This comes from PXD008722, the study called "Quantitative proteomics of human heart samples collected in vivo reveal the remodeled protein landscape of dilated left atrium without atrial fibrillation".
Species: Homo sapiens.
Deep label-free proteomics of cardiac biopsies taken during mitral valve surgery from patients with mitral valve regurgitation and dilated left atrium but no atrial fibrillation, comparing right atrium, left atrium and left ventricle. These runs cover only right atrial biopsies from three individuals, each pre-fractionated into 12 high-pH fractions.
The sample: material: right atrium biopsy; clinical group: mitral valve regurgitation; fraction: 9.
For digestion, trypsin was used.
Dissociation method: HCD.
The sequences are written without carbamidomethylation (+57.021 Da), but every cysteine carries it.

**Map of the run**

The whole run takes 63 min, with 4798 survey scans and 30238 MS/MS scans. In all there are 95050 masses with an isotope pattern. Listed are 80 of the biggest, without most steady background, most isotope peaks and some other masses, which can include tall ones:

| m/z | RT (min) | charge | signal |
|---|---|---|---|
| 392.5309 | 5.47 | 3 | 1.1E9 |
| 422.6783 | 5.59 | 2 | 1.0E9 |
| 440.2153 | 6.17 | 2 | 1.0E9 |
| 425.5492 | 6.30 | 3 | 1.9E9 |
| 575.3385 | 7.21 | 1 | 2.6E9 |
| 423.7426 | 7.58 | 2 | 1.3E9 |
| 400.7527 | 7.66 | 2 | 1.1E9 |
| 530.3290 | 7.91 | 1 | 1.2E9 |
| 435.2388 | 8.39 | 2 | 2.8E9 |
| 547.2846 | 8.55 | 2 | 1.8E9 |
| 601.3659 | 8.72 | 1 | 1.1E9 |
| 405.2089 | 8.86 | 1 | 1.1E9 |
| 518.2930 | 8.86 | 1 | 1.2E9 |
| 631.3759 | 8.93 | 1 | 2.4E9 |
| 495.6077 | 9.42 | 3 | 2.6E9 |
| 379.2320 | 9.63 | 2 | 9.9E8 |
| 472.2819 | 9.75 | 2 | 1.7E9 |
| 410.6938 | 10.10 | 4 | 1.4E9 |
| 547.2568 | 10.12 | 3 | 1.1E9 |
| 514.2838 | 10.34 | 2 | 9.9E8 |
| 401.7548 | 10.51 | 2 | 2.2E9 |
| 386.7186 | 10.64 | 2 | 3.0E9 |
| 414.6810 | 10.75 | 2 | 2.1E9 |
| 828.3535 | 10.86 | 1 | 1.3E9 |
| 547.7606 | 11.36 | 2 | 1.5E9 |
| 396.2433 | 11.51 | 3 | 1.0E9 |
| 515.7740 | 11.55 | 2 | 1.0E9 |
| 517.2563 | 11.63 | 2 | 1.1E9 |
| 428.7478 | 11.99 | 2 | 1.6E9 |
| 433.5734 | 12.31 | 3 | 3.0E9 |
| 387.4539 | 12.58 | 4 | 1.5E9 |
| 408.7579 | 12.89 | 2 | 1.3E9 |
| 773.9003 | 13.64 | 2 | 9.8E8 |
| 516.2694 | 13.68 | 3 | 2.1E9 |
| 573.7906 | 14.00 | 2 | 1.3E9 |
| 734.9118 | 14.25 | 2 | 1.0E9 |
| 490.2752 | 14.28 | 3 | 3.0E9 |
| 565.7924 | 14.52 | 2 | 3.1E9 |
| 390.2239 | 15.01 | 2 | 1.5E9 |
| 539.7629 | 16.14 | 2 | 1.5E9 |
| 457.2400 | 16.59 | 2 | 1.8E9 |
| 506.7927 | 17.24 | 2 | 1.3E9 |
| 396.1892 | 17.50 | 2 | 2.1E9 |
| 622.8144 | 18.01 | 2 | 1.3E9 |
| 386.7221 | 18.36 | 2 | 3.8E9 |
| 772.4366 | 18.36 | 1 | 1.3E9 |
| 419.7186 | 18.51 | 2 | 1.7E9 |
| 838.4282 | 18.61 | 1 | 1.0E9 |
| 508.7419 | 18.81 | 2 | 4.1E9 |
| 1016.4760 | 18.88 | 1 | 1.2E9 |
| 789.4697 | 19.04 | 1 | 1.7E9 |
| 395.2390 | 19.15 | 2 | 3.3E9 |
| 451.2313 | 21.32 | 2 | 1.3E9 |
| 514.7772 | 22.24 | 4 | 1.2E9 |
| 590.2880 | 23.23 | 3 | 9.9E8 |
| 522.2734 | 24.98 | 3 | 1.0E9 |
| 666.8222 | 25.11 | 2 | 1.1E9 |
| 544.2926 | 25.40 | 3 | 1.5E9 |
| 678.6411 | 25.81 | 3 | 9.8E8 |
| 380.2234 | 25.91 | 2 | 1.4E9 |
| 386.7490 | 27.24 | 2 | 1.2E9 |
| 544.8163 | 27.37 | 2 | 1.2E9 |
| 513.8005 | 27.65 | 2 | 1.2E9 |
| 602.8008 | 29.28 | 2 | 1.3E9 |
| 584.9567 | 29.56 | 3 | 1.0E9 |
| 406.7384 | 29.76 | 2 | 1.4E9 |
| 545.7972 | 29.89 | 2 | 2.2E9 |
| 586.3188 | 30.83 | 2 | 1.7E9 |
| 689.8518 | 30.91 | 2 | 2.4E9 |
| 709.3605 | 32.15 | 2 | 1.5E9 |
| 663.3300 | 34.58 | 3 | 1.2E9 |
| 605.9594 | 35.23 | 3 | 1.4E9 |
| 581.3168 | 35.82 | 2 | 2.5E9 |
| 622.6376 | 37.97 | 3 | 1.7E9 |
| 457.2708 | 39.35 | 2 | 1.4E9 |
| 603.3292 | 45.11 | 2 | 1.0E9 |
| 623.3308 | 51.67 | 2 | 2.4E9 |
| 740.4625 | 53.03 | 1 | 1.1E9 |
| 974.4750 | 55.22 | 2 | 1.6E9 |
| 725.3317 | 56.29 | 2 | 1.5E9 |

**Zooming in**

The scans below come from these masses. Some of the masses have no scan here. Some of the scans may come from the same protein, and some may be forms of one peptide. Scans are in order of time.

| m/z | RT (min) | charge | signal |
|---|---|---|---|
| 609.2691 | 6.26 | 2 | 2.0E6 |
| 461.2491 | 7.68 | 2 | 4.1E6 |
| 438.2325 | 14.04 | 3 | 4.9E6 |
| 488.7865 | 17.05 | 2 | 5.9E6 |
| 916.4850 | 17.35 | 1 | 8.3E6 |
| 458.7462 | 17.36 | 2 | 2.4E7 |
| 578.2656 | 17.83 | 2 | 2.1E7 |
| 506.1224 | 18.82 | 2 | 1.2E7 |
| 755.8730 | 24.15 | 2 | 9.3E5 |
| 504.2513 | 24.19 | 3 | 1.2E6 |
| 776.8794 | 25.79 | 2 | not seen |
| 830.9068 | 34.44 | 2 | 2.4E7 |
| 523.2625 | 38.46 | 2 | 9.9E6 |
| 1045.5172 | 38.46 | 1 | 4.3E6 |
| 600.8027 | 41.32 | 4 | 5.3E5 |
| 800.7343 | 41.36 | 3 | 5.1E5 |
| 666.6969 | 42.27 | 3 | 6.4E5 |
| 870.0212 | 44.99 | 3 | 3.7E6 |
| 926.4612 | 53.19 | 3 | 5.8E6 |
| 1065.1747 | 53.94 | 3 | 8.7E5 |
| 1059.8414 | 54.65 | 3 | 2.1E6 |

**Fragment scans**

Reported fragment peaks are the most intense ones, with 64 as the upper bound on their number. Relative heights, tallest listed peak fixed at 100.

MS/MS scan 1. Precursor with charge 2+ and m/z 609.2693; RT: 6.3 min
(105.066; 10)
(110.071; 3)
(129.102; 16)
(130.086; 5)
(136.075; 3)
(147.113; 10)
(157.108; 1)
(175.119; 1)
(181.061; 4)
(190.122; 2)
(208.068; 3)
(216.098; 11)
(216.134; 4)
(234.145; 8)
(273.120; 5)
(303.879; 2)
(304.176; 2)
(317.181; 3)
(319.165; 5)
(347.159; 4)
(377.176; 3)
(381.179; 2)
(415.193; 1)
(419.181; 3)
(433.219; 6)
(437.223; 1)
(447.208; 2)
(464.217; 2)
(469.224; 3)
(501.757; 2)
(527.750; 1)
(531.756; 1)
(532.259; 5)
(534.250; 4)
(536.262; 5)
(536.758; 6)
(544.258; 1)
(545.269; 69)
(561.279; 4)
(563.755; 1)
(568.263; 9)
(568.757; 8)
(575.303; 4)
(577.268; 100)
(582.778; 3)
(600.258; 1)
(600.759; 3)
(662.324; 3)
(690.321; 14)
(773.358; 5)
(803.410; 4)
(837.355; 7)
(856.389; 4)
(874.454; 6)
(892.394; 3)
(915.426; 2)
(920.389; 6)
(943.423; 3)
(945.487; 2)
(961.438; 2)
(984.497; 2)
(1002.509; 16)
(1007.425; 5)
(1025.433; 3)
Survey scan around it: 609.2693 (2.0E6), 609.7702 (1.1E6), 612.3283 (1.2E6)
Peptide candidates:
- RFEQEM(+15.99)M(+15.99)SK - 0.99
From: STE20-like serine/threonine-protein kinase (SLK, Q9H2G2)
Fragment assignments: 147.11 y1, 234.15 y2, 381.18 y3, 304.18 b2, 433.22 b3, 561.28 b4, 690.32 b5, 837.36 b6, 419.18 b6^2+, 129.10 y1-H2O, 130.09 y1-NH3, 216.13 y2-H2O, 317.18 y3-CH4SO, 464.22 y4-CH4SO, 773.36 b6-CH4SO, 920.39 b7-CH4SO, 1007.43 b8-CH4SO, 662.32 a5, 577.27 parent-CH4SO^2+, 600.26 parent-H2O^2+, 600.76 parent-NH3^2+

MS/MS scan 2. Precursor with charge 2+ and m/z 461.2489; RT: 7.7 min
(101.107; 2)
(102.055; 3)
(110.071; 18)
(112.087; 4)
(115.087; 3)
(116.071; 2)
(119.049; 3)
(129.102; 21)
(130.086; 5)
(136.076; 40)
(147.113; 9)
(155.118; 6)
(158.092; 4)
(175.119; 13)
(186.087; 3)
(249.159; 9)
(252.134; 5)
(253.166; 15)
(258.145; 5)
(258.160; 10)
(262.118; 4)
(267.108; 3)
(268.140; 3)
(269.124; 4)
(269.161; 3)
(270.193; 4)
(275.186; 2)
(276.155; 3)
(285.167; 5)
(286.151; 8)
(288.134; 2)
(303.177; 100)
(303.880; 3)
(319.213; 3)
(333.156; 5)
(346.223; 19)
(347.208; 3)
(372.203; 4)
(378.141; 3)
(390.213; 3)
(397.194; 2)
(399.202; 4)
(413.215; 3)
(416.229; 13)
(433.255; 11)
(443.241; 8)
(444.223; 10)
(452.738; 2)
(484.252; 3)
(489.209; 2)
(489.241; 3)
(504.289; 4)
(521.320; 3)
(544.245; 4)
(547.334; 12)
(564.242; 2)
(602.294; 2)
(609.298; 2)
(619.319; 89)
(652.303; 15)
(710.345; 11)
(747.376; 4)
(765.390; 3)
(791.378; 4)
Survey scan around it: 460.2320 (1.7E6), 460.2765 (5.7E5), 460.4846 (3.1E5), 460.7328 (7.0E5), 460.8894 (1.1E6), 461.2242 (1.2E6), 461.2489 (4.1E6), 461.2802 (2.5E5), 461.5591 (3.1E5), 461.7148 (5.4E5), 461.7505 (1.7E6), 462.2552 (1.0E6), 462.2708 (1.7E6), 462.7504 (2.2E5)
Peptide candidates:
- LRYADQR - 0.98
From: Golgi apparatus protein 1 (GLG1, Q92896)
Fragment assignments: 175.12 y1, 303.18 y2, 489.24 y4, 652.30 y5, 270.19 b2, 433.26 b3, 504.29 b4, 619.32 b5, 747.38 b6, 158.09 y1-NH3, 285.17 y2-H2O, 286.15 y2-NH3, 791.38 y6-NH3, 253.17 b2-NH3, 416.23 b3-NH3, 602.29 b5-NH3, 452.74 parent-NH3^2+, 112.09 immonium R-NH3, 136.08 immonium Y

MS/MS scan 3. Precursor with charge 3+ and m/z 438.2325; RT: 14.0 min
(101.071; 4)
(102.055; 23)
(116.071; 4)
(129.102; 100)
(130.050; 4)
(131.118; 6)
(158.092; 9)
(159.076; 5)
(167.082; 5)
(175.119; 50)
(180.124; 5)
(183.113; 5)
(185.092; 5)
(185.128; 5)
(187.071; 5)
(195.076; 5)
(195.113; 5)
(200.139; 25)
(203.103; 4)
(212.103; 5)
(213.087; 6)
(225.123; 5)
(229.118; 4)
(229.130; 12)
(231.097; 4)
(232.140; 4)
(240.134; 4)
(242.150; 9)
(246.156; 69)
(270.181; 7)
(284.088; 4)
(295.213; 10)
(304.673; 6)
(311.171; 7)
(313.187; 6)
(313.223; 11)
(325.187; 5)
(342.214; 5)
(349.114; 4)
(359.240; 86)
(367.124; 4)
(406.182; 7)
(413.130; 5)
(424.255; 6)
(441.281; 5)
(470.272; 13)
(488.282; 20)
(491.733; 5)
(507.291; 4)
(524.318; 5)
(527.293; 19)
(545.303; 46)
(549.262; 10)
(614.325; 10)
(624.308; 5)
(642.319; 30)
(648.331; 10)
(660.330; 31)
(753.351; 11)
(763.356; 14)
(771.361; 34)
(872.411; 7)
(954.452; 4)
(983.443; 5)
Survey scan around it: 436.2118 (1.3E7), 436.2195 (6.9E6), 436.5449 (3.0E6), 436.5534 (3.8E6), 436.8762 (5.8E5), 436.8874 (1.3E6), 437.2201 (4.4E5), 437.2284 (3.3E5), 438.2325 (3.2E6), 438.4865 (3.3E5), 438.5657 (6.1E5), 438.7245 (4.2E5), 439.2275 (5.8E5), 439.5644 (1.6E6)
Peptide candidates:
- AKLESMETYLK - 0.90
From: Iron-responsive element-binding protein 2 (IREB2, P48200)
Fragment assignments: 524.32 y4, 200.14 b2, 313.22 b3, 660.33 b6, 129.10 y1-H2O, 507.29 y4-NH3, 983.44 y8-NH3, 491.73 y8-H2O^2+, 183.11 b2-NH3, 295.21 b3-H2O, 424.26 b4-H2O, 642.32 b6-H2O, 771.36 b7-H2O, 872.41 b8-H2O, 102.06 immonium E

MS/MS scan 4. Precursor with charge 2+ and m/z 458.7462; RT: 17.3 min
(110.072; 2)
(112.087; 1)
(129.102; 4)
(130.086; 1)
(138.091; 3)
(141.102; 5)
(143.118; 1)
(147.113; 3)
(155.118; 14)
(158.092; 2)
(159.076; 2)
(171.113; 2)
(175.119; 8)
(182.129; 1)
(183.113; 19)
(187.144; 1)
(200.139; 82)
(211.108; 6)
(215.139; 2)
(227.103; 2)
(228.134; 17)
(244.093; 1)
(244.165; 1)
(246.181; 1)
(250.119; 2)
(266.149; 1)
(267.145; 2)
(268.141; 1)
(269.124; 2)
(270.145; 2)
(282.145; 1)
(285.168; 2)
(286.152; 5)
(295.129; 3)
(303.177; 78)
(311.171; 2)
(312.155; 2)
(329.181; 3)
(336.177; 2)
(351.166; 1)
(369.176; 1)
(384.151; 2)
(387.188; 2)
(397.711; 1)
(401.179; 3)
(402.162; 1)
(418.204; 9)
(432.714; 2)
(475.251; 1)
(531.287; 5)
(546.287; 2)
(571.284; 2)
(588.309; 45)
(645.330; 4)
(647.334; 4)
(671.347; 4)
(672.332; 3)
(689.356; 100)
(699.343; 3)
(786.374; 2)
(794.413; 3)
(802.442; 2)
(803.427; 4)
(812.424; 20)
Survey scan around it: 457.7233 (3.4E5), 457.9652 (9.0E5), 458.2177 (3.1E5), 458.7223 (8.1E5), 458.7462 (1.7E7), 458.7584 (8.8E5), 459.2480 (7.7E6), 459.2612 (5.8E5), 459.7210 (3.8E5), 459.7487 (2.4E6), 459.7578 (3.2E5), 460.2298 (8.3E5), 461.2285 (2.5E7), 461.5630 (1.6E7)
Peptide candidates:
- NLTGLN(+0.98)QR - 0.99
From: Ubiquinone biosynthesis protein COQ9, mitochondrial (COQ9, O75208)
Fragment assignments: 175.12 y1, 303.18 y2, 418.20 y3, 531.29 y4, 266.15 y4^2+, 588.31 y5, 689.36 y6, 802.44 y7, 228.13 b2, 329.18 b3, 158.09 y1-NH3, 285.17 y2-H2O, 286.15 y2-NH3, 401.18 y3-NH3, 571.28 y5-NH3, 671.35 y6-H2O, 672.33 y6-NH3, 336.18 y6-H2O^2+, 211.11 b2-NH3, 311.17 b3-H2O, 312.16 b3-NH3, 369.18 b4-NH3, 200.14 a2, 143.12 internal-GL-CO, 159.08 internal-TG, 171.11 internal-GL, 187.14 internal-LT-CO, 215.14 internal-LT, 244.09 internal-N(+0.98)Q, 387.19 internal-TGLN(+0.98), 112.09 immonium R-NH3

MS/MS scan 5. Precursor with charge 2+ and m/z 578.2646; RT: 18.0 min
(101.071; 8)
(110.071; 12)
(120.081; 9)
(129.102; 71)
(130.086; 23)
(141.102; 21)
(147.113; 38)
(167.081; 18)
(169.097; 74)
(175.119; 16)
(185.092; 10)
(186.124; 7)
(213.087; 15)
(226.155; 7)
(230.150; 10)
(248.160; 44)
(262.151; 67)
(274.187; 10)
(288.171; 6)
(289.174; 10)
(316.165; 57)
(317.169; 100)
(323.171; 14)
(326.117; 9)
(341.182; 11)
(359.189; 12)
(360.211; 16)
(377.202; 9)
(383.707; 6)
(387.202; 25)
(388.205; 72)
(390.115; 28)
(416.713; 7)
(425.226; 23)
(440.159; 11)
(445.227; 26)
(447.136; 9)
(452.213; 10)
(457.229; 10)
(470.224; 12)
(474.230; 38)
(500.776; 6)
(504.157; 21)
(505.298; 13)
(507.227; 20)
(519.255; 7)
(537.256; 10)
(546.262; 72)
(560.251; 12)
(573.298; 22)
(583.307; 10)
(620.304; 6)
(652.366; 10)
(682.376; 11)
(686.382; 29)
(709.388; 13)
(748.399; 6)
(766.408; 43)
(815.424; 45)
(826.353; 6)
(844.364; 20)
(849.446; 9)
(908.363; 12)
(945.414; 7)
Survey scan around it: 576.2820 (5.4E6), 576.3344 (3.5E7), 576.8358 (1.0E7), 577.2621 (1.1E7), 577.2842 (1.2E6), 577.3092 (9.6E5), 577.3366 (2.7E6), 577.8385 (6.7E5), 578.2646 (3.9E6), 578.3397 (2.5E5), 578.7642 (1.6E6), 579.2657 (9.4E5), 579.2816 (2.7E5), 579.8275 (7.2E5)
Peptide candidates:
- (-17.03)-QMM(+15.99)GGFKETK - 0.95
- (-17.03)-QM(+15.99)MGGFKETK - 0.05
From: Protein kinase C and casein kinase substrate in neurons protein 2 (PACSIN2, Q9UNF0)
Fragment assignments (first sequence): 147.11 y1, 248.16 y2, 377.20 y3, 505.30 y4, 652.37 y5, 709.39 y6, 766.41 y7, 383.71 y7^2+, 457.23 y8^2+, 390.12 b3, 447.14 b4, 504.16 b5, 908.36 b8, 129.10 y1-H2O, 130.09 y1-NH3, 230.15 y2-H2O, 359.19 y3-H2O, 748.40 y7-H2O, 849.45 y8-CH4SO, 425.23 y8-CH4SO^2+, 326.12 b3-CH4SO, 440.16 b5-CH4SO, 844.36 b8-CH4SO, 945.41 b9-CH4SO, 546.26 parent-CH4SO^2+, 101.07 immonium Q, 120.08 immonium F

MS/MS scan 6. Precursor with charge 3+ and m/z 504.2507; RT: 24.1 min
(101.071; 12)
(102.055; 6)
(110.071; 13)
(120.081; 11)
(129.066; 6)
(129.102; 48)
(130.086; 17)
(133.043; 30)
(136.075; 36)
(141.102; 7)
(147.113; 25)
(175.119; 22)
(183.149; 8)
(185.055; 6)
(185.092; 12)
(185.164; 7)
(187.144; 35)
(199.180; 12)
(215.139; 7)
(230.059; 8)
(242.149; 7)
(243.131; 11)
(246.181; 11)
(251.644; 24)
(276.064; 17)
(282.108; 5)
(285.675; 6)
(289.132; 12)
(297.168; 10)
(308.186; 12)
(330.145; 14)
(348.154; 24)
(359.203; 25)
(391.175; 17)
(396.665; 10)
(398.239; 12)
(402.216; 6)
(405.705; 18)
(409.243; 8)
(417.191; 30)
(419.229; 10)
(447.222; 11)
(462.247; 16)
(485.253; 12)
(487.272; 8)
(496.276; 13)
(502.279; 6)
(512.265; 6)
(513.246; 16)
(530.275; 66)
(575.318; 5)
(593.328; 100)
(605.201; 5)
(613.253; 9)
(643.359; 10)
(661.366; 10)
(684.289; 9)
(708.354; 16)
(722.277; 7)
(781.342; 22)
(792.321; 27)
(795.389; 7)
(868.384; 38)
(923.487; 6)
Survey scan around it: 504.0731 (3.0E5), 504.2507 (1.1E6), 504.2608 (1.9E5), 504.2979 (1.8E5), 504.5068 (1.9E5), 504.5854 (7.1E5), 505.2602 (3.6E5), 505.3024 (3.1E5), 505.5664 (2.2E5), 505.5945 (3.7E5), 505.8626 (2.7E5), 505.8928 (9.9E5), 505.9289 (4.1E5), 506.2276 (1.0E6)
Peptide candidates:
- CKQLICDPSYVK - 0.99
From: Rab GDP dissociation inhibitor beta (GDI2, P50395)
Fragment assignments: 147.11 y1, 246.18 y2, 409.24 y3, 496.28 y4, 593.33 y5, 297.17 y5^2+, 708.35 y6, 868.38 y7, 289.13 b2, 417.19 b3, 530.28 b4, 643.36 b5, 129.10 y1-H2O, 130.09 y1-NH3, 575.32 y5-H2O, 512.27 b4-H2O, 513.25 b4-NH3, 133.04 a1, 502.28 a4, 185.09 internal-PS, 242.15 internal-QL, 276.06 internal-CD, 330.15 internal-PSY-H2O, 348.15 internal-PSY, 447.22 internal-PSYV, 101.07 immonium Q, 136.08 immonium Y

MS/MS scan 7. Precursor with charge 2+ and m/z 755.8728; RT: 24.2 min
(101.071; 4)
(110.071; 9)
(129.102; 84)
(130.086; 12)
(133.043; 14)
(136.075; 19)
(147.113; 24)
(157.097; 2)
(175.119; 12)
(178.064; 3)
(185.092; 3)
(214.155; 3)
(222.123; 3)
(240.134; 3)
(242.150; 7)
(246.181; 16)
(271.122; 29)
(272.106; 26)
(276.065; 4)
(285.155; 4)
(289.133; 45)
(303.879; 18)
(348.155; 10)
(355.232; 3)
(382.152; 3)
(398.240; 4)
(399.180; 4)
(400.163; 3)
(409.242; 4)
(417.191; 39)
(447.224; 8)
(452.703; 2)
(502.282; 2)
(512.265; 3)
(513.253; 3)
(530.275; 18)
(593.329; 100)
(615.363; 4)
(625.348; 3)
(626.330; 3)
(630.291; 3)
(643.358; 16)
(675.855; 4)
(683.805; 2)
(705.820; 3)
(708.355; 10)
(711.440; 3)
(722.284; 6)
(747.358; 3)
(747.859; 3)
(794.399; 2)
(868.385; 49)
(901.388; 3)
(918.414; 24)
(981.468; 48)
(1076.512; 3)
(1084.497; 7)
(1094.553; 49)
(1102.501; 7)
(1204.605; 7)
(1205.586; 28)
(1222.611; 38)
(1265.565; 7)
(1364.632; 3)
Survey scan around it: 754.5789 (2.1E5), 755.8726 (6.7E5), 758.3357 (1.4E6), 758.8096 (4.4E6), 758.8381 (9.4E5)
The same neutral mass as scan 6, at another charge and at about the same time. Recurring here: scan 6's b4, b5, y1, y2, y3, y5, y6 and y7.
Peptide candidates:
- CKQLICDPSYVK - 0.99
From: Rab GDP dissociation inhibitor beta (GDI2, P50395)
Fragment assignments: 147.11 y1, 246.18 y2, 409.24 y3, 593.33 y5, 708.36 y6, 868.39 y7, 981.47 y8, 1094.55 y9, 1222.61 y10, 675.86 y11^2+, 289.13 b2, 417.19 b3, 530.28 b4, 643.36 b5, 918.41 b7, 1102.50 b9, 1265.57 b10, 1364.63 b11, 129.10 y1-H2O, 130.09 y1-NH3, 1204.61 y10-H2O, 1205.59 y10-NH3, 271.12 b2-H2O, 272.11 b2-NH3, 399.18 b3-H2O, 400.16 b3-NH3, 512.27 b4-H2O, 513.25 b4-NH3, 625.35 b5-H2O, 626.33 b5-NH3, 901.39 b7-NH3, 1084.50 b9-H2O, 133.04 a1, 502.28 a4, 615.36 a5, 747.36 parent-NH3^2+, 157.10 internal-PS-CO, 185.09 internal-PS, 214.16 internal-QL-CO, 242.15 internal-QL, 276.07 internal-CD, 348.16 internal-PSY, 355.23 internal-QLI, 447.22 internal-PSYV, 101.07 immonium Q, 136.08 immonium Y, 747.86 parent-NH3^2+ iso1

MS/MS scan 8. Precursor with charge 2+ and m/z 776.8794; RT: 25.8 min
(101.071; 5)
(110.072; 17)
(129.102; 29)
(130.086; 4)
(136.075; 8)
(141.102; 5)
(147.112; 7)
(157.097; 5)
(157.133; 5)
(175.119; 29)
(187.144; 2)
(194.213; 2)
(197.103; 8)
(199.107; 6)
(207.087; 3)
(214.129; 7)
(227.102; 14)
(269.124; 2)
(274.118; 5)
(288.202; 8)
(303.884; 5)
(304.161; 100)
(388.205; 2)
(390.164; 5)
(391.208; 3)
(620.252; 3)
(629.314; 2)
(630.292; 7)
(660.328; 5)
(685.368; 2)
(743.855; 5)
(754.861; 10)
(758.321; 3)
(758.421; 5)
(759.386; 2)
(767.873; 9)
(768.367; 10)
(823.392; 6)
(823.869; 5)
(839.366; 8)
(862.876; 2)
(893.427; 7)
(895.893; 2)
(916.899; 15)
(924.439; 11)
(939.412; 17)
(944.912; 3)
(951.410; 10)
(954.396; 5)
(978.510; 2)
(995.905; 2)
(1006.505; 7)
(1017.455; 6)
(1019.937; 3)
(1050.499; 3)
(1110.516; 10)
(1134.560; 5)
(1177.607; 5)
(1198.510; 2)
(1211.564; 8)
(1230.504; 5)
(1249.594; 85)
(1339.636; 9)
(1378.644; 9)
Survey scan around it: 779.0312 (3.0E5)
Peptide candidates:
- GRQTWTYLQDER - 0.99
From: Lanosterol synthase (LSS, P48449)
Fragment assignments: 175.12 y1, 304.16 y2, 660.33 y5, 823.39 y6, 924.44 y7, 1110.52 y8, 1211.56 y9, 1339.64 y10, 214.13 b2, 629.31 b5, 893.43 b7, 1006.51 b8, 1134.56 b9, 1249.59 b10, 1378.64 b11, 197.10 b2-NH3, 978.51 a8, 767.87 parent-H2O^2+, 768.37 parent-NH3^2+, 101.07 immonium Q, 136.08 immonium Y

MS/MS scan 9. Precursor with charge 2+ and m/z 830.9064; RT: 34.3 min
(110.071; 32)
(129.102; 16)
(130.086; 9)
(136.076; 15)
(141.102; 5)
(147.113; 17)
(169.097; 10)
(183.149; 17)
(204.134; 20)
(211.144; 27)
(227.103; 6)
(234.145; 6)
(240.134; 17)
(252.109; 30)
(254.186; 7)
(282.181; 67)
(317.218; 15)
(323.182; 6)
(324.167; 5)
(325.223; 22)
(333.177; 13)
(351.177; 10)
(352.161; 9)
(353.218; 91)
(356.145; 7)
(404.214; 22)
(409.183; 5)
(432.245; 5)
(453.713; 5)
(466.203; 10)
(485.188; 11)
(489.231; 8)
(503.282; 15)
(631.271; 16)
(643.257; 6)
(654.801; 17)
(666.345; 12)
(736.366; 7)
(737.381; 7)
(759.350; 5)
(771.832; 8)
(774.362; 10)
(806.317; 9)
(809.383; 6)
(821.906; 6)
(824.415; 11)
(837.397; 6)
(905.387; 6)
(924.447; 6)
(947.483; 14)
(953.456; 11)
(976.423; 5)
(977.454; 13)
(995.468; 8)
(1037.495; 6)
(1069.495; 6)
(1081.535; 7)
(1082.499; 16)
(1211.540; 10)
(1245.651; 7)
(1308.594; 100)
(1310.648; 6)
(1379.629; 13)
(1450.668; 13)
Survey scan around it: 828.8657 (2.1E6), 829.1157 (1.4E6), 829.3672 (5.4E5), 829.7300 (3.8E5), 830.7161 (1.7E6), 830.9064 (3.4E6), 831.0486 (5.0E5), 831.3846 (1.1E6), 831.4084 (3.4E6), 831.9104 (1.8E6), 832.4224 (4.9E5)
Peptide candidates:
- GGHVDLTMLGAM(+15.99)QVSK at M+1 - 0.20
- GGHVDLTMLGAM(+15.99)Q(+0.98)VSK - 0.15
- GGHVDLTM(+15.99)LGAMQ(+0.98)VSK - 0.10
From: Succinyl-CoA:3-ketoacid coenzyme A transferase 1, mitochondrial (OXCT1, P55809), if the peptide is right
Fragment assignments (first sequence): 147.11 y1, 234.15 y2, 736.37 y7, 1081.54 y10, 252.11 b3, 351.18 b4, 466.20 b5, 129.10 y1-H2O, 130.09 y1-NH3, 1245.65 y12-CH4SO, 323.18 a4, 821.91 parent-NH3^2+, 110.07 immonium H

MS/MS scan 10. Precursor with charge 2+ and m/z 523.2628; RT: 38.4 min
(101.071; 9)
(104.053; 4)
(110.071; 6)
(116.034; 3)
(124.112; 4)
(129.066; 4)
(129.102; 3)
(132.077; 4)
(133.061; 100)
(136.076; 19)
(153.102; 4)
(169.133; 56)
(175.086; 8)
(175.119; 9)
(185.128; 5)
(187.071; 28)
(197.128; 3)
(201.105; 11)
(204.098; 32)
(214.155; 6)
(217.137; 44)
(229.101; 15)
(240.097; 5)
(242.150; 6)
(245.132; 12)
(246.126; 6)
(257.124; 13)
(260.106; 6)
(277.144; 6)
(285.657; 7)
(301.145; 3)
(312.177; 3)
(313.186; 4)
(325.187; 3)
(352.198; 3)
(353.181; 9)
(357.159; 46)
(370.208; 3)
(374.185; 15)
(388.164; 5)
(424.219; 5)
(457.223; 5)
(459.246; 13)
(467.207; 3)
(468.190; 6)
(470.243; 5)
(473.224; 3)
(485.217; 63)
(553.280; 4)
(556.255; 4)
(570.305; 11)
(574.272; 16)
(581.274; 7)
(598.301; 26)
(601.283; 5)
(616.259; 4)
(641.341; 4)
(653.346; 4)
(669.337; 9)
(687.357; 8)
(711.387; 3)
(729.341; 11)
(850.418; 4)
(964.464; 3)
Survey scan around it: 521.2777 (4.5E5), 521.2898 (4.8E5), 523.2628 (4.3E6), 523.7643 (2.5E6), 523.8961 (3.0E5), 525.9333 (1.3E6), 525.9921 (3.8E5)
Peptide candidates:
- LMPMQQIAN - 0.99
From: Succinyl-CoA:3-ketoacid coenzyme A transferase 1, mitochondrial (OXCT1, P55809)
Fragment assignments: 133.06 y1, 204.10 y2, 245.13 b2, 473.22 b4, 601.28 b5, 729.34 b6, 116.03 y1-NH3, 187.07 y2-NH3, 217.14 a2, 313.19 internal-QIA, 357.16 internal-PMQ, 370.21 internal-QQI, 388.16 internal-MQQ, 485.22 internal-PMQQ, 598.30 internal-PMQQI, 669.34 internal-PMQQIA, 101.07 immonium Q, 104.05 immonium M

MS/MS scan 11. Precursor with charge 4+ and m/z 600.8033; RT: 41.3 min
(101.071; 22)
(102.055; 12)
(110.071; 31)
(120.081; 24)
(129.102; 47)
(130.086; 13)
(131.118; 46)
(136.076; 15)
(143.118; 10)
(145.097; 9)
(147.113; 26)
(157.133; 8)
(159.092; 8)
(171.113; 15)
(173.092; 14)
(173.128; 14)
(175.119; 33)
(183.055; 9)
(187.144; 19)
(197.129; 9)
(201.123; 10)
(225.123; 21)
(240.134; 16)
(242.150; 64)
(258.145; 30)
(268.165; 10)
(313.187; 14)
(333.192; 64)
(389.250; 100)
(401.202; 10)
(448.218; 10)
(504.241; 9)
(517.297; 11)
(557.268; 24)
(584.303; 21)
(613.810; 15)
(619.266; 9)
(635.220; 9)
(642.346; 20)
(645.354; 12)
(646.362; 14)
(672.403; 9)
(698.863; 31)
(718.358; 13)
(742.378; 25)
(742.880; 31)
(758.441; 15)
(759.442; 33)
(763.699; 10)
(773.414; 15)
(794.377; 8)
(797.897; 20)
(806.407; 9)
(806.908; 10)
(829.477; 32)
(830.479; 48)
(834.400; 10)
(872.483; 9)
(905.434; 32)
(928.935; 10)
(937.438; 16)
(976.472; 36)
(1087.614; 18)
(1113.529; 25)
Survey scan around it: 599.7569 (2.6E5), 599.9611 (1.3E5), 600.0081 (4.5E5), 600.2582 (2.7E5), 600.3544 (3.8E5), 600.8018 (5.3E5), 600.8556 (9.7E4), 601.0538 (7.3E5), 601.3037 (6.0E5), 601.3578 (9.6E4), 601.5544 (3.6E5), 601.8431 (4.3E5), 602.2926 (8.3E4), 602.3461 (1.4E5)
Peptide candidates:
- LQATLDM(+15.99)QSGIIHAAEEKDWK - 0.99
From: 26S proteasome non-ATPase regulatory subunit 11 (PSMD11, O00231)
Fragment assignments: 147.11 y1, 333.19 y2, 448.22 y3, 834.40 y6, 905.43 y7, 976.47 y8, 1113.53 y9, 557.27 y9^2+, 613.81 y10^2+, 698.86 y12^2+, 742.38 y13^2+, 806.41 y14^2+, 937.44 y16^2+, 242.15 b2, 313.19 b3, 642.35 b6, 129.10 y1-H2O, 130.09 y1-NH3, 797.90 y14-NH3^2+, 928.94 y16-NH3^2+, 225.12 b2-NH3, 240.13 internal-SGI-H2O, 258.15 internal-SGI, 401.20 internal-ATLD, 101.07 immonium Q, 102.06 immonium E, 110.07 immonium H, 159.09 immonium W, 742.88 y13^2+ iso1, 806.91 y14^2+ iso1

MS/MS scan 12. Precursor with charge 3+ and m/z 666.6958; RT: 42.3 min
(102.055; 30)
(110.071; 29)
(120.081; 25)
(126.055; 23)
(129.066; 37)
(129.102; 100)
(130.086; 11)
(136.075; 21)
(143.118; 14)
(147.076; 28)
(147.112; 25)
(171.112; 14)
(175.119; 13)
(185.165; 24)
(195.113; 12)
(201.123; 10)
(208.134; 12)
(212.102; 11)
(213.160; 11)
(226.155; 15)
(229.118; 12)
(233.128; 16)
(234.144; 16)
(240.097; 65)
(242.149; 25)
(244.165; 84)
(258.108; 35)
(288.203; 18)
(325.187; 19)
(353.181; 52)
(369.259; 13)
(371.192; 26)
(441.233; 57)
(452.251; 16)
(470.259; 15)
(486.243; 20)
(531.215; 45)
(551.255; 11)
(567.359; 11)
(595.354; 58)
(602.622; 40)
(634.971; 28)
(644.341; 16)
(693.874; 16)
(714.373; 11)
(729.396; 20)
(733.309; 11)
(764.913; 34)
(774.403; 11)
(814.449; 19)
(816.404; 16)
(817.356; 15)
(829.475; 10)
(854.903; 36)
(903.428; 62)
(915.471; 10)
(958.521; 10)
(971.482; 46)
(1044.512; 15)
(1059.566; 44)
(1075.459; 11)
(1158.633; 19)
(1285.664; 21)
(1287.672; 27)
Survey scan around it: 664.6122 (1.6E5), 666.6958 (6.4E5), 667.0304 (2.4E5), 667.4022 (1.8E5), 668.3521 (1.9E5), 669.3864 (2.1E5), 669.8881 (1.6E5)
Peptide candidates:
- EQLVAAVEVTEQETKVPK - 0.99
From: Isoform 3 of Obscurin (OBSCN, Q5VST9-3)
Fragment assignments: 147.11 y1, 244.17 y2, 829.48 y7, 958.52 y8, 1059.57 y9, 1158.63 y10, 1287.67 y11, 644.34 y11^2+, 693.87 y12^2+, 729.40 y13^2+, 764.91 y14^2+, 814.45 y15^2+, 258.11 b2, 371.19 b3, 470.26 b4, 129.10 y1-H2O, 130.09 y1-NH3, 226.16 y2-H2O, 240.10 b2-H2O, 353.18 b3-H2O, 452.25 b4-H2O, 102.06 a1, 242.15 internal-VAA

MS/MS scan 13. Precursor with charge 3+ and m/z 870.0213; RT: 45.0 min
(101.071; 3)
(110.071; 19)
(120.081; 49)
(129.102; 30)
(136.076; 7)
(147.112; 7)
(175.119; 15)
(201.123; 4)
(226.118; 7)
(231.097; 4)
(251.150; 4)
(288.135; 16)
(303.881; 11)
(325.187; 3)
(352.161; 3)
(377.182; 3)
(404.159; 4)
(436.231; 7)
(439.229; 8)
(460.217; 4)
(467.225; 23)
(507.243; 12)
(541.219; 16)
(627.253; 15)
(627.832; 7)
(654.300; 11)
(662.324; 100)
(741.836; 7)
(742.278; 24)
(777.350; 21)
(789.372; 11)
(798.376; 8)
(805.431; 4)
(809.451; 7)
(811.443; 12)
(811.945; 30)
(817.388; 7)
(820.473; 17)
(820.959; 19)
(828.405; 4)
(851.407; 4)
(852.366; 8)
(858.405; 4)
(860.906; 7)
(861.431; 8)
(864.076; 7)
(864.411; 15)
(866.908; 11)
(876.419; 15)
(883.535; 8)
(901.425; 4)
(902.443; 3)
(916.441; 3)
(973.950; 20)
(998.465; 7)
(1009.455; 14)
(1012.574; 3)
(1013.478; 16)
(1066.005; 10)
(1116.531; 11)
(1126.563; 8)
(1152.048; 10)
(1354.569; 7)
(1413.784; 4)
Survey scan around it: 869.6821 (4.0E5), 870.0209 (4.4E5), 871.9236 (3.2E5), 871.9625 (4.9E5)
Peptide candidates: not identified

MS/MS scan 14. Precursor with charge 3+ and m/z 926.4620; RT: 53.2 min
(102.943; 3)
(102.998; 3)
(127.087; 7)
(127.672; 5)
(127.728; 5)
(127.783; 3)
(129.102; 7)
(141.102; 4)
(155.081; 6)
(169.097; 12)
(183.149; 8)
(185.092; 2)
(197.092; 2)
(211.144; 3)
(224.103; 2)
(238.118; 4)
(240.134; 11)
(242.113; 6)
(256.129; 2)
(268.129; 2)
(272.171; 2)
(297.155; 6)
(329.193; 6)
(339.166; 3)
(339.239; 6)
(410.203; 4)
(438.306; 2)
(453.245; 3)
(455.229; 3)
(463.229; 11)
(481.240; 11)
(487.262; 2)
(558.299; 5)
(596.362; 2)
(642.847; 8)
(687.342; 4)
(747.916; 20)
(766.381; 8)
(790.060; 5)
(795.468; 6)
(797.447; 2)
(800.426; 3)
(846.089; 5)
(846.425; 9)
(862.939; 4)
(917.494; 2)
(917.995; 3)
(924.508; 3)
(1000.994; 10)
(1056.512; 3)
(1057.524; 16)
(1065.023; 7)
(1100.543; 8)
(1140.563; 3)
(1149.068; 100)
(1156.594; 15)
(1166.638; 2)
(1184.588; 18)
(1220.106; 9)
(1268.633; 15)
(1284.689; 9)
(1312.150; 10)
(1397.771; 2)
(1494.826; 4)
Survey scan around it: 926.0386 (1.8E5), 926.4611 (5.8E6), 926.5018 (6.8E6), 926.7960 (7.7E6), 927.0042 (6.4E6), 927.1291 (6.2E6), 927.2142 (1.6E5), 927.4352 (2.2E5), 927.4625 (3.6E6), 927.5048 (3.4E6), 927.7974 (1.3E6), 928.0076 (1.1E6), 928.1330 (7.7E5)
Peptide candidates:
- GPSPAAPAQFECVEVALEEGAAPARPR - 0.99
From: Proline-rich basic protein 1 (PROB1, E7EW31)
Fragment assignments: 272.17 y2, 596.36 y5, 924.51 y9, 862.94 y16^2+, 1000.99 y18^2+, 1065.02 y19^2+, 1100.54 y20^2+, 1149.07 y21^2+, 1184.59 y22^2+, 1220.11 y23^2+, 1268.63 y24^2+, 846.09 y24^3+, 1312.15 y25^2+, 155.08 b2, 242.11 b3, 339.17 b4, 410.20 b5, 481.24 b6, 1056.51 y19-NH3^2+, 1140.56 y21-NH3^2+, 224.10 b3-H2O, 463.23 b6-H2O, 127.09 a2, 453.25 a6, 141.10 internal-PA-CO, 169.10 internal-PA, 185.09 internal-PS, 238.12 internal-SPA-H2O, 240.13 internal-PAA, 256.13 internal-SPA, 297.16 internal-PAQ, 846.43 y24^3+ iso1

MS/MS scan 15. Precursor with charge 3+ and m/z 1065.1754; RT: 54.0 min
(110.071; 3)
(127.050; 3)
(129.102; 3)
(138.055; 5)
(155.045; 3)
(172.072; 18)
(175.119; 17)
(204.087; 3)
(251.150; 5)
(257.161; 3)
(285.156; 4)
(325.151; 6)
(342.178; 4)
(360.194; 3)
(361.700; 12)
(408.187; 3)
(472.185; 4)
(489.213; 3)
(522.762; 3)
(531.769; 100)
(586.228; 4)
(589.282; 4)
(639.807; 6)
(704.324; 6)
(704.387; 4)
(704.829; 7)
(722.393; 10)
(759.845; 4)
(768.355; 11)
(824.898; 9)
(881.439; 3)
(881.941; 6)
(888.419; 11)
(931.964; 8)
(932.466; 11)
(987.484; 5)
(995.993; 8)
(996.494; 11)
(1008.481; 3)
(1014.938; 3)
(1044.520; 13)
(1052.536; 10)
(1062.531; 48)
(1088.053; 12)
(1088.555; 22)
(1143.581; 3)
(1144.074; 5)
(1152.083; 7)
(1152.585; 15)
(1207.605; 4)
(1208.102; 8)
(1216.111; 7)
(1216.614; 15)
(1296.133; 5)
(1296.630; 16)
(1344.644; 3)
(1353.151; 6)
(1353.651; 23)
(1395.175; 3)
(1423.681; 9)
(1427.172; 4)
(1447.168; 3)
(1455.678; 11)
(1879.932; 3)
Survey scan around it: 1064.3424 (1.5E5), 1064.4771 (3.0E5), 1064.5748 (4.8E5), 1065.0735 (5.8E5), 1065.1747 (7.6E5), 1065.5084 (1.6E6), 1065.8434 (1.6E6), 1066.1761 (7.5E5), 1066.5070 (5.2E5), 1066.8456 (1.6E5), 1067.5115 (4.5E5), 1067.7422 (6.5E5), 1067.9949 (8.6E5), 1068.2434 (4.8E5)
Peptide candidates:
- GNLGM(+15.99)NCQQALQTLIQETDPGADYRIDR - 0.99
From: Golgi apparatus protein 1 (GLG1, Q92896)
Fragment assignments: 175.12 y1, 722.39 y5, 361.70 y5^2+, 1062.53 y9, 531.77 y9^2+, 589.28 y10^2+, 639.81 y11^2+, 704.32 y12^2+, 768.36 y13^2+, 824.90 y14^2+, 881.44 y15^2+, 931.96 y16^2+, 995.99 y17^2+, 1052.54 y18^2+, 1088.05 y19^2+, 1152.08 y20^2+, 1216.11 y21^2+, 1296.13 y22^2+, 1353.15 y23^2+, 172.07 b2, 285.16 b3, 342.18 b4, 489.21 b5, 704.39 y5-H2O, 1044.52 y9-H2O, 522.76 y9-H2O^2+, 759.85 y13-NH3^2+, 987.48 y17-NH3^2+, 1143.58 y20-NH3^2+, 1207.61 y21-NH3^2+, 1344.64 y23-NH3^2+, 155.05 b2-NH3, 325.15 b4-NH3, 472.19 b5-NH3, 586.23 b6-NH3, 257.16 a3, 704.83 y12^2+ iso1, 881.94 y15^2+ iso1, 932.47 y16^2+ iso1, 996.49 y17^2+ iso1, 1088.56 y19^2+ iso1, 1144.07 y20-NH3^2+ iso1, 1152.59 y20^2+ iso1, 1208.10 y21-NH3^2+ iso1, 1216.61 y21^2+ iso1

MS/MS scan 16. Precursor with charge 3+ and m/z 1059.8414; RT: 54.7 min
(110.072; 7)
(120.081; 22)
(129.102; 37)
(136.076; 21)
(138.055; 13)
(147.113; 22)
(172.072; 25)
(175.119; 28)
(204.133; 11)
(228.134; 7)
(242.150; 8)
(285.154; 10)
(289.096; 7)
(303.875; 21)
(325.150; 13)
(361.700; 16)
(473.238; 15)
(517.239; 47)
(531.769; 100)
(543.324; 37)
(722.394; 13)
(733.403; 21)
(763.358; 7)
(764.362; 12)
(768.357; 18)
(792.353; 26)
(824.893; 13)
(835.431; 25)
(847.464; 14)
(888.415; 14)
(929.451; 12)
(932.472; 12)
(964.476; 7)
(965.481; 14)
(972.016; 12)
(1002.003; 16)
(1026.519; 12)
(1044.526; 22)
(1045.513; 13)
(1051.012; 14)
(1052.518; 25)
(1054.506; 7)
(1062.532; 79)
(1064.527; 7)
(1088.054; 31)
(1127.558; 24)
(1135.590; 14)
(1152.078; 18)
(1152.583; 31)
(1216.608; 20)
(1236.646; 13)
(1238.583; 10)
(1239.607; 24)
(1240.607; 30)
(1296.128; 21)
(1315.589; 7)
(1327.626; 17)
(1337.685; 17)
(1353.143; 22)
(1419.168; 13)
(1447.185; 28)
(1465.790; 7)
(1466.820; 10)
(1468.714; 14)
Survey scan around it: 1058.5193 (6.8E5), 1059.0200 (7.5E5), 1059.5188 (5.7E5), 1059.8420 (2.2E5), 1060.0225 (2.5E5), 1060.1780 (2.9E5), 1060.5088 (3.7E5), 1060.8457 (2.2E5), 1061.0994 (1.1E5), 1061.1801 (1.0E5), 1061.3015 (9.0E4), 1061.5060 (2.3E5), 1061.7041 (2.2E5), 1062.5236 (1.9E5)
Compared with scan 15, this peptide measures about 16.00 Da lighter. The peaks in common include scan 15's y9, y9^2+, y13^2+, y14^2+, y19^2+, y20^2+, y22^2+ and y23^2+.
Peptide candidates:
- GNLGMNCQQALQTLIQETDPGADYRIDR - 0.99
From: Golgi apparatus protein 1 (GLG1, Q92896)
Fragment assignments: 175.12 y1, 722.39 y5, 361.70 y5^2+, 965.48 y8, 1062.53 y9, 531.77 y9^2+, 768.36 y13^2+, 824.89 y14^2+, 1088.05 y19^2+, 1152.08 y20^2+, 1296.13 y22^2+, 1353.14 y23^2+, 1447.19 y25^2+, 172.07 b2, 285.15 b3, 1315.59 b12, 1044.53 y9-H2O, 1045.51 y9-NH3, 325.15 b4-NH3, 228.13 internal-NL, 242.15 internal-LQ, 289.10 internal-CQ, 136.08 immonium Y, 1152.58 y20^2+ iso1

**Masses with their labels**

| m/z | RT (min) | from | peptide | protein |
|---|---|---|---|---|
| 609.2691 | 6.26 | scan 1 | RFEQEM(+15.99)M(+15.99)SK | SLK |
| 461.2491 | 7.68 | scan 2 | LRYADQR | GLG1 |
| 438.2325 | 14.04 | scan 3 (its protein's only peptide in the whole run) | AKLESMETYLK | IREB2 (rests on one peptide) |
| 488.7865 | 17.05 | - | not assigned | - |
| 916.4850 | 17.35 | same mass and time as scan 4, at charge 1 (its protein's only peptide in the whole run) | NLTGLN(+0.98)QR | COQ9 (rests on one peptide) |
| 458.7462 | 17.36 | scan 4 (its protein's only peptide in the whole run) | NLTGLN(+0.98)QR | COQ9 (rests on one peptide) |
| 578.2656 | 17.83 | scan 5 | (-17.03)-QMM(+15.99)GGFKETK (site uncertain) | PACSIN2 |
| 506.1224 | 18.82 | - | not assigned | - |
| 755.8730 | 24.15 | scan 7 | CKQLICDPSYVK | GDI2 |
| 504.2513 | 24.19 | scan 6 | CKQLICDPSYVK | GDI2 |
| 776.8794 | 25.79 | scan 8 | GRQTWTYLQDER | LSS |
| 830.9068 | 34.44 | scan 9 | GGHVDLTMLGAM(+15.99)QVSK at M+1 (only a guess) | OXCT1, if the peptide is right |
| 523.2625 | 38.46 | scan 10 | LMPMQQIAN | OXCT1 |
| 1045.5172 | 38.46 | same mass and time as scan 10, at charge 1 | LMPMQQIAN | OXCT1 |
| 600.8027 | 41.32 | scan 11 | LQATLDM(+15.99)QSGIIHAAEEKDWK | PSMD11 |
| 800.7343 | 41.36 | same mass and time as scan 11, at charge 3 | LQATLDM(+15.99)QSGIIHAAEEKDWK | PSMD11 |
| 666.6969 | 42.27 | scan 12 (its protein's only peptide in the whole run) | EQLVAAVEVTEQETKVPK | OBSCN (rests on one peptide) |
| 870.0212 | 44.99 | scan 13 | not assigned | - |
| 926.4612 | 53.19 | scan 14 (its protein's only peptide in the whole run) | GPSPAAPAQFECVEVALEEGAAPARPR | PROB1 (rests on one peptide) |
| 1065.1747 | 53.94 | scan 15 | GNLGM(+15.99)NCQQALQTLIQETDPGADYRIDR | GLG1 |
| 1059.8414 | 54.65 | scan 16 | GNLGMNCQQALQTLIQETDPGADYRIDR | GLG1 |

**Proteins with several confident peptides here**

- Scans 2, 15 and 16: 2 peptides of Golgi apparatus protein 1 (GLG1, Q92896). These scans cover residues 474-501 and 973-979 of its 1179 residues.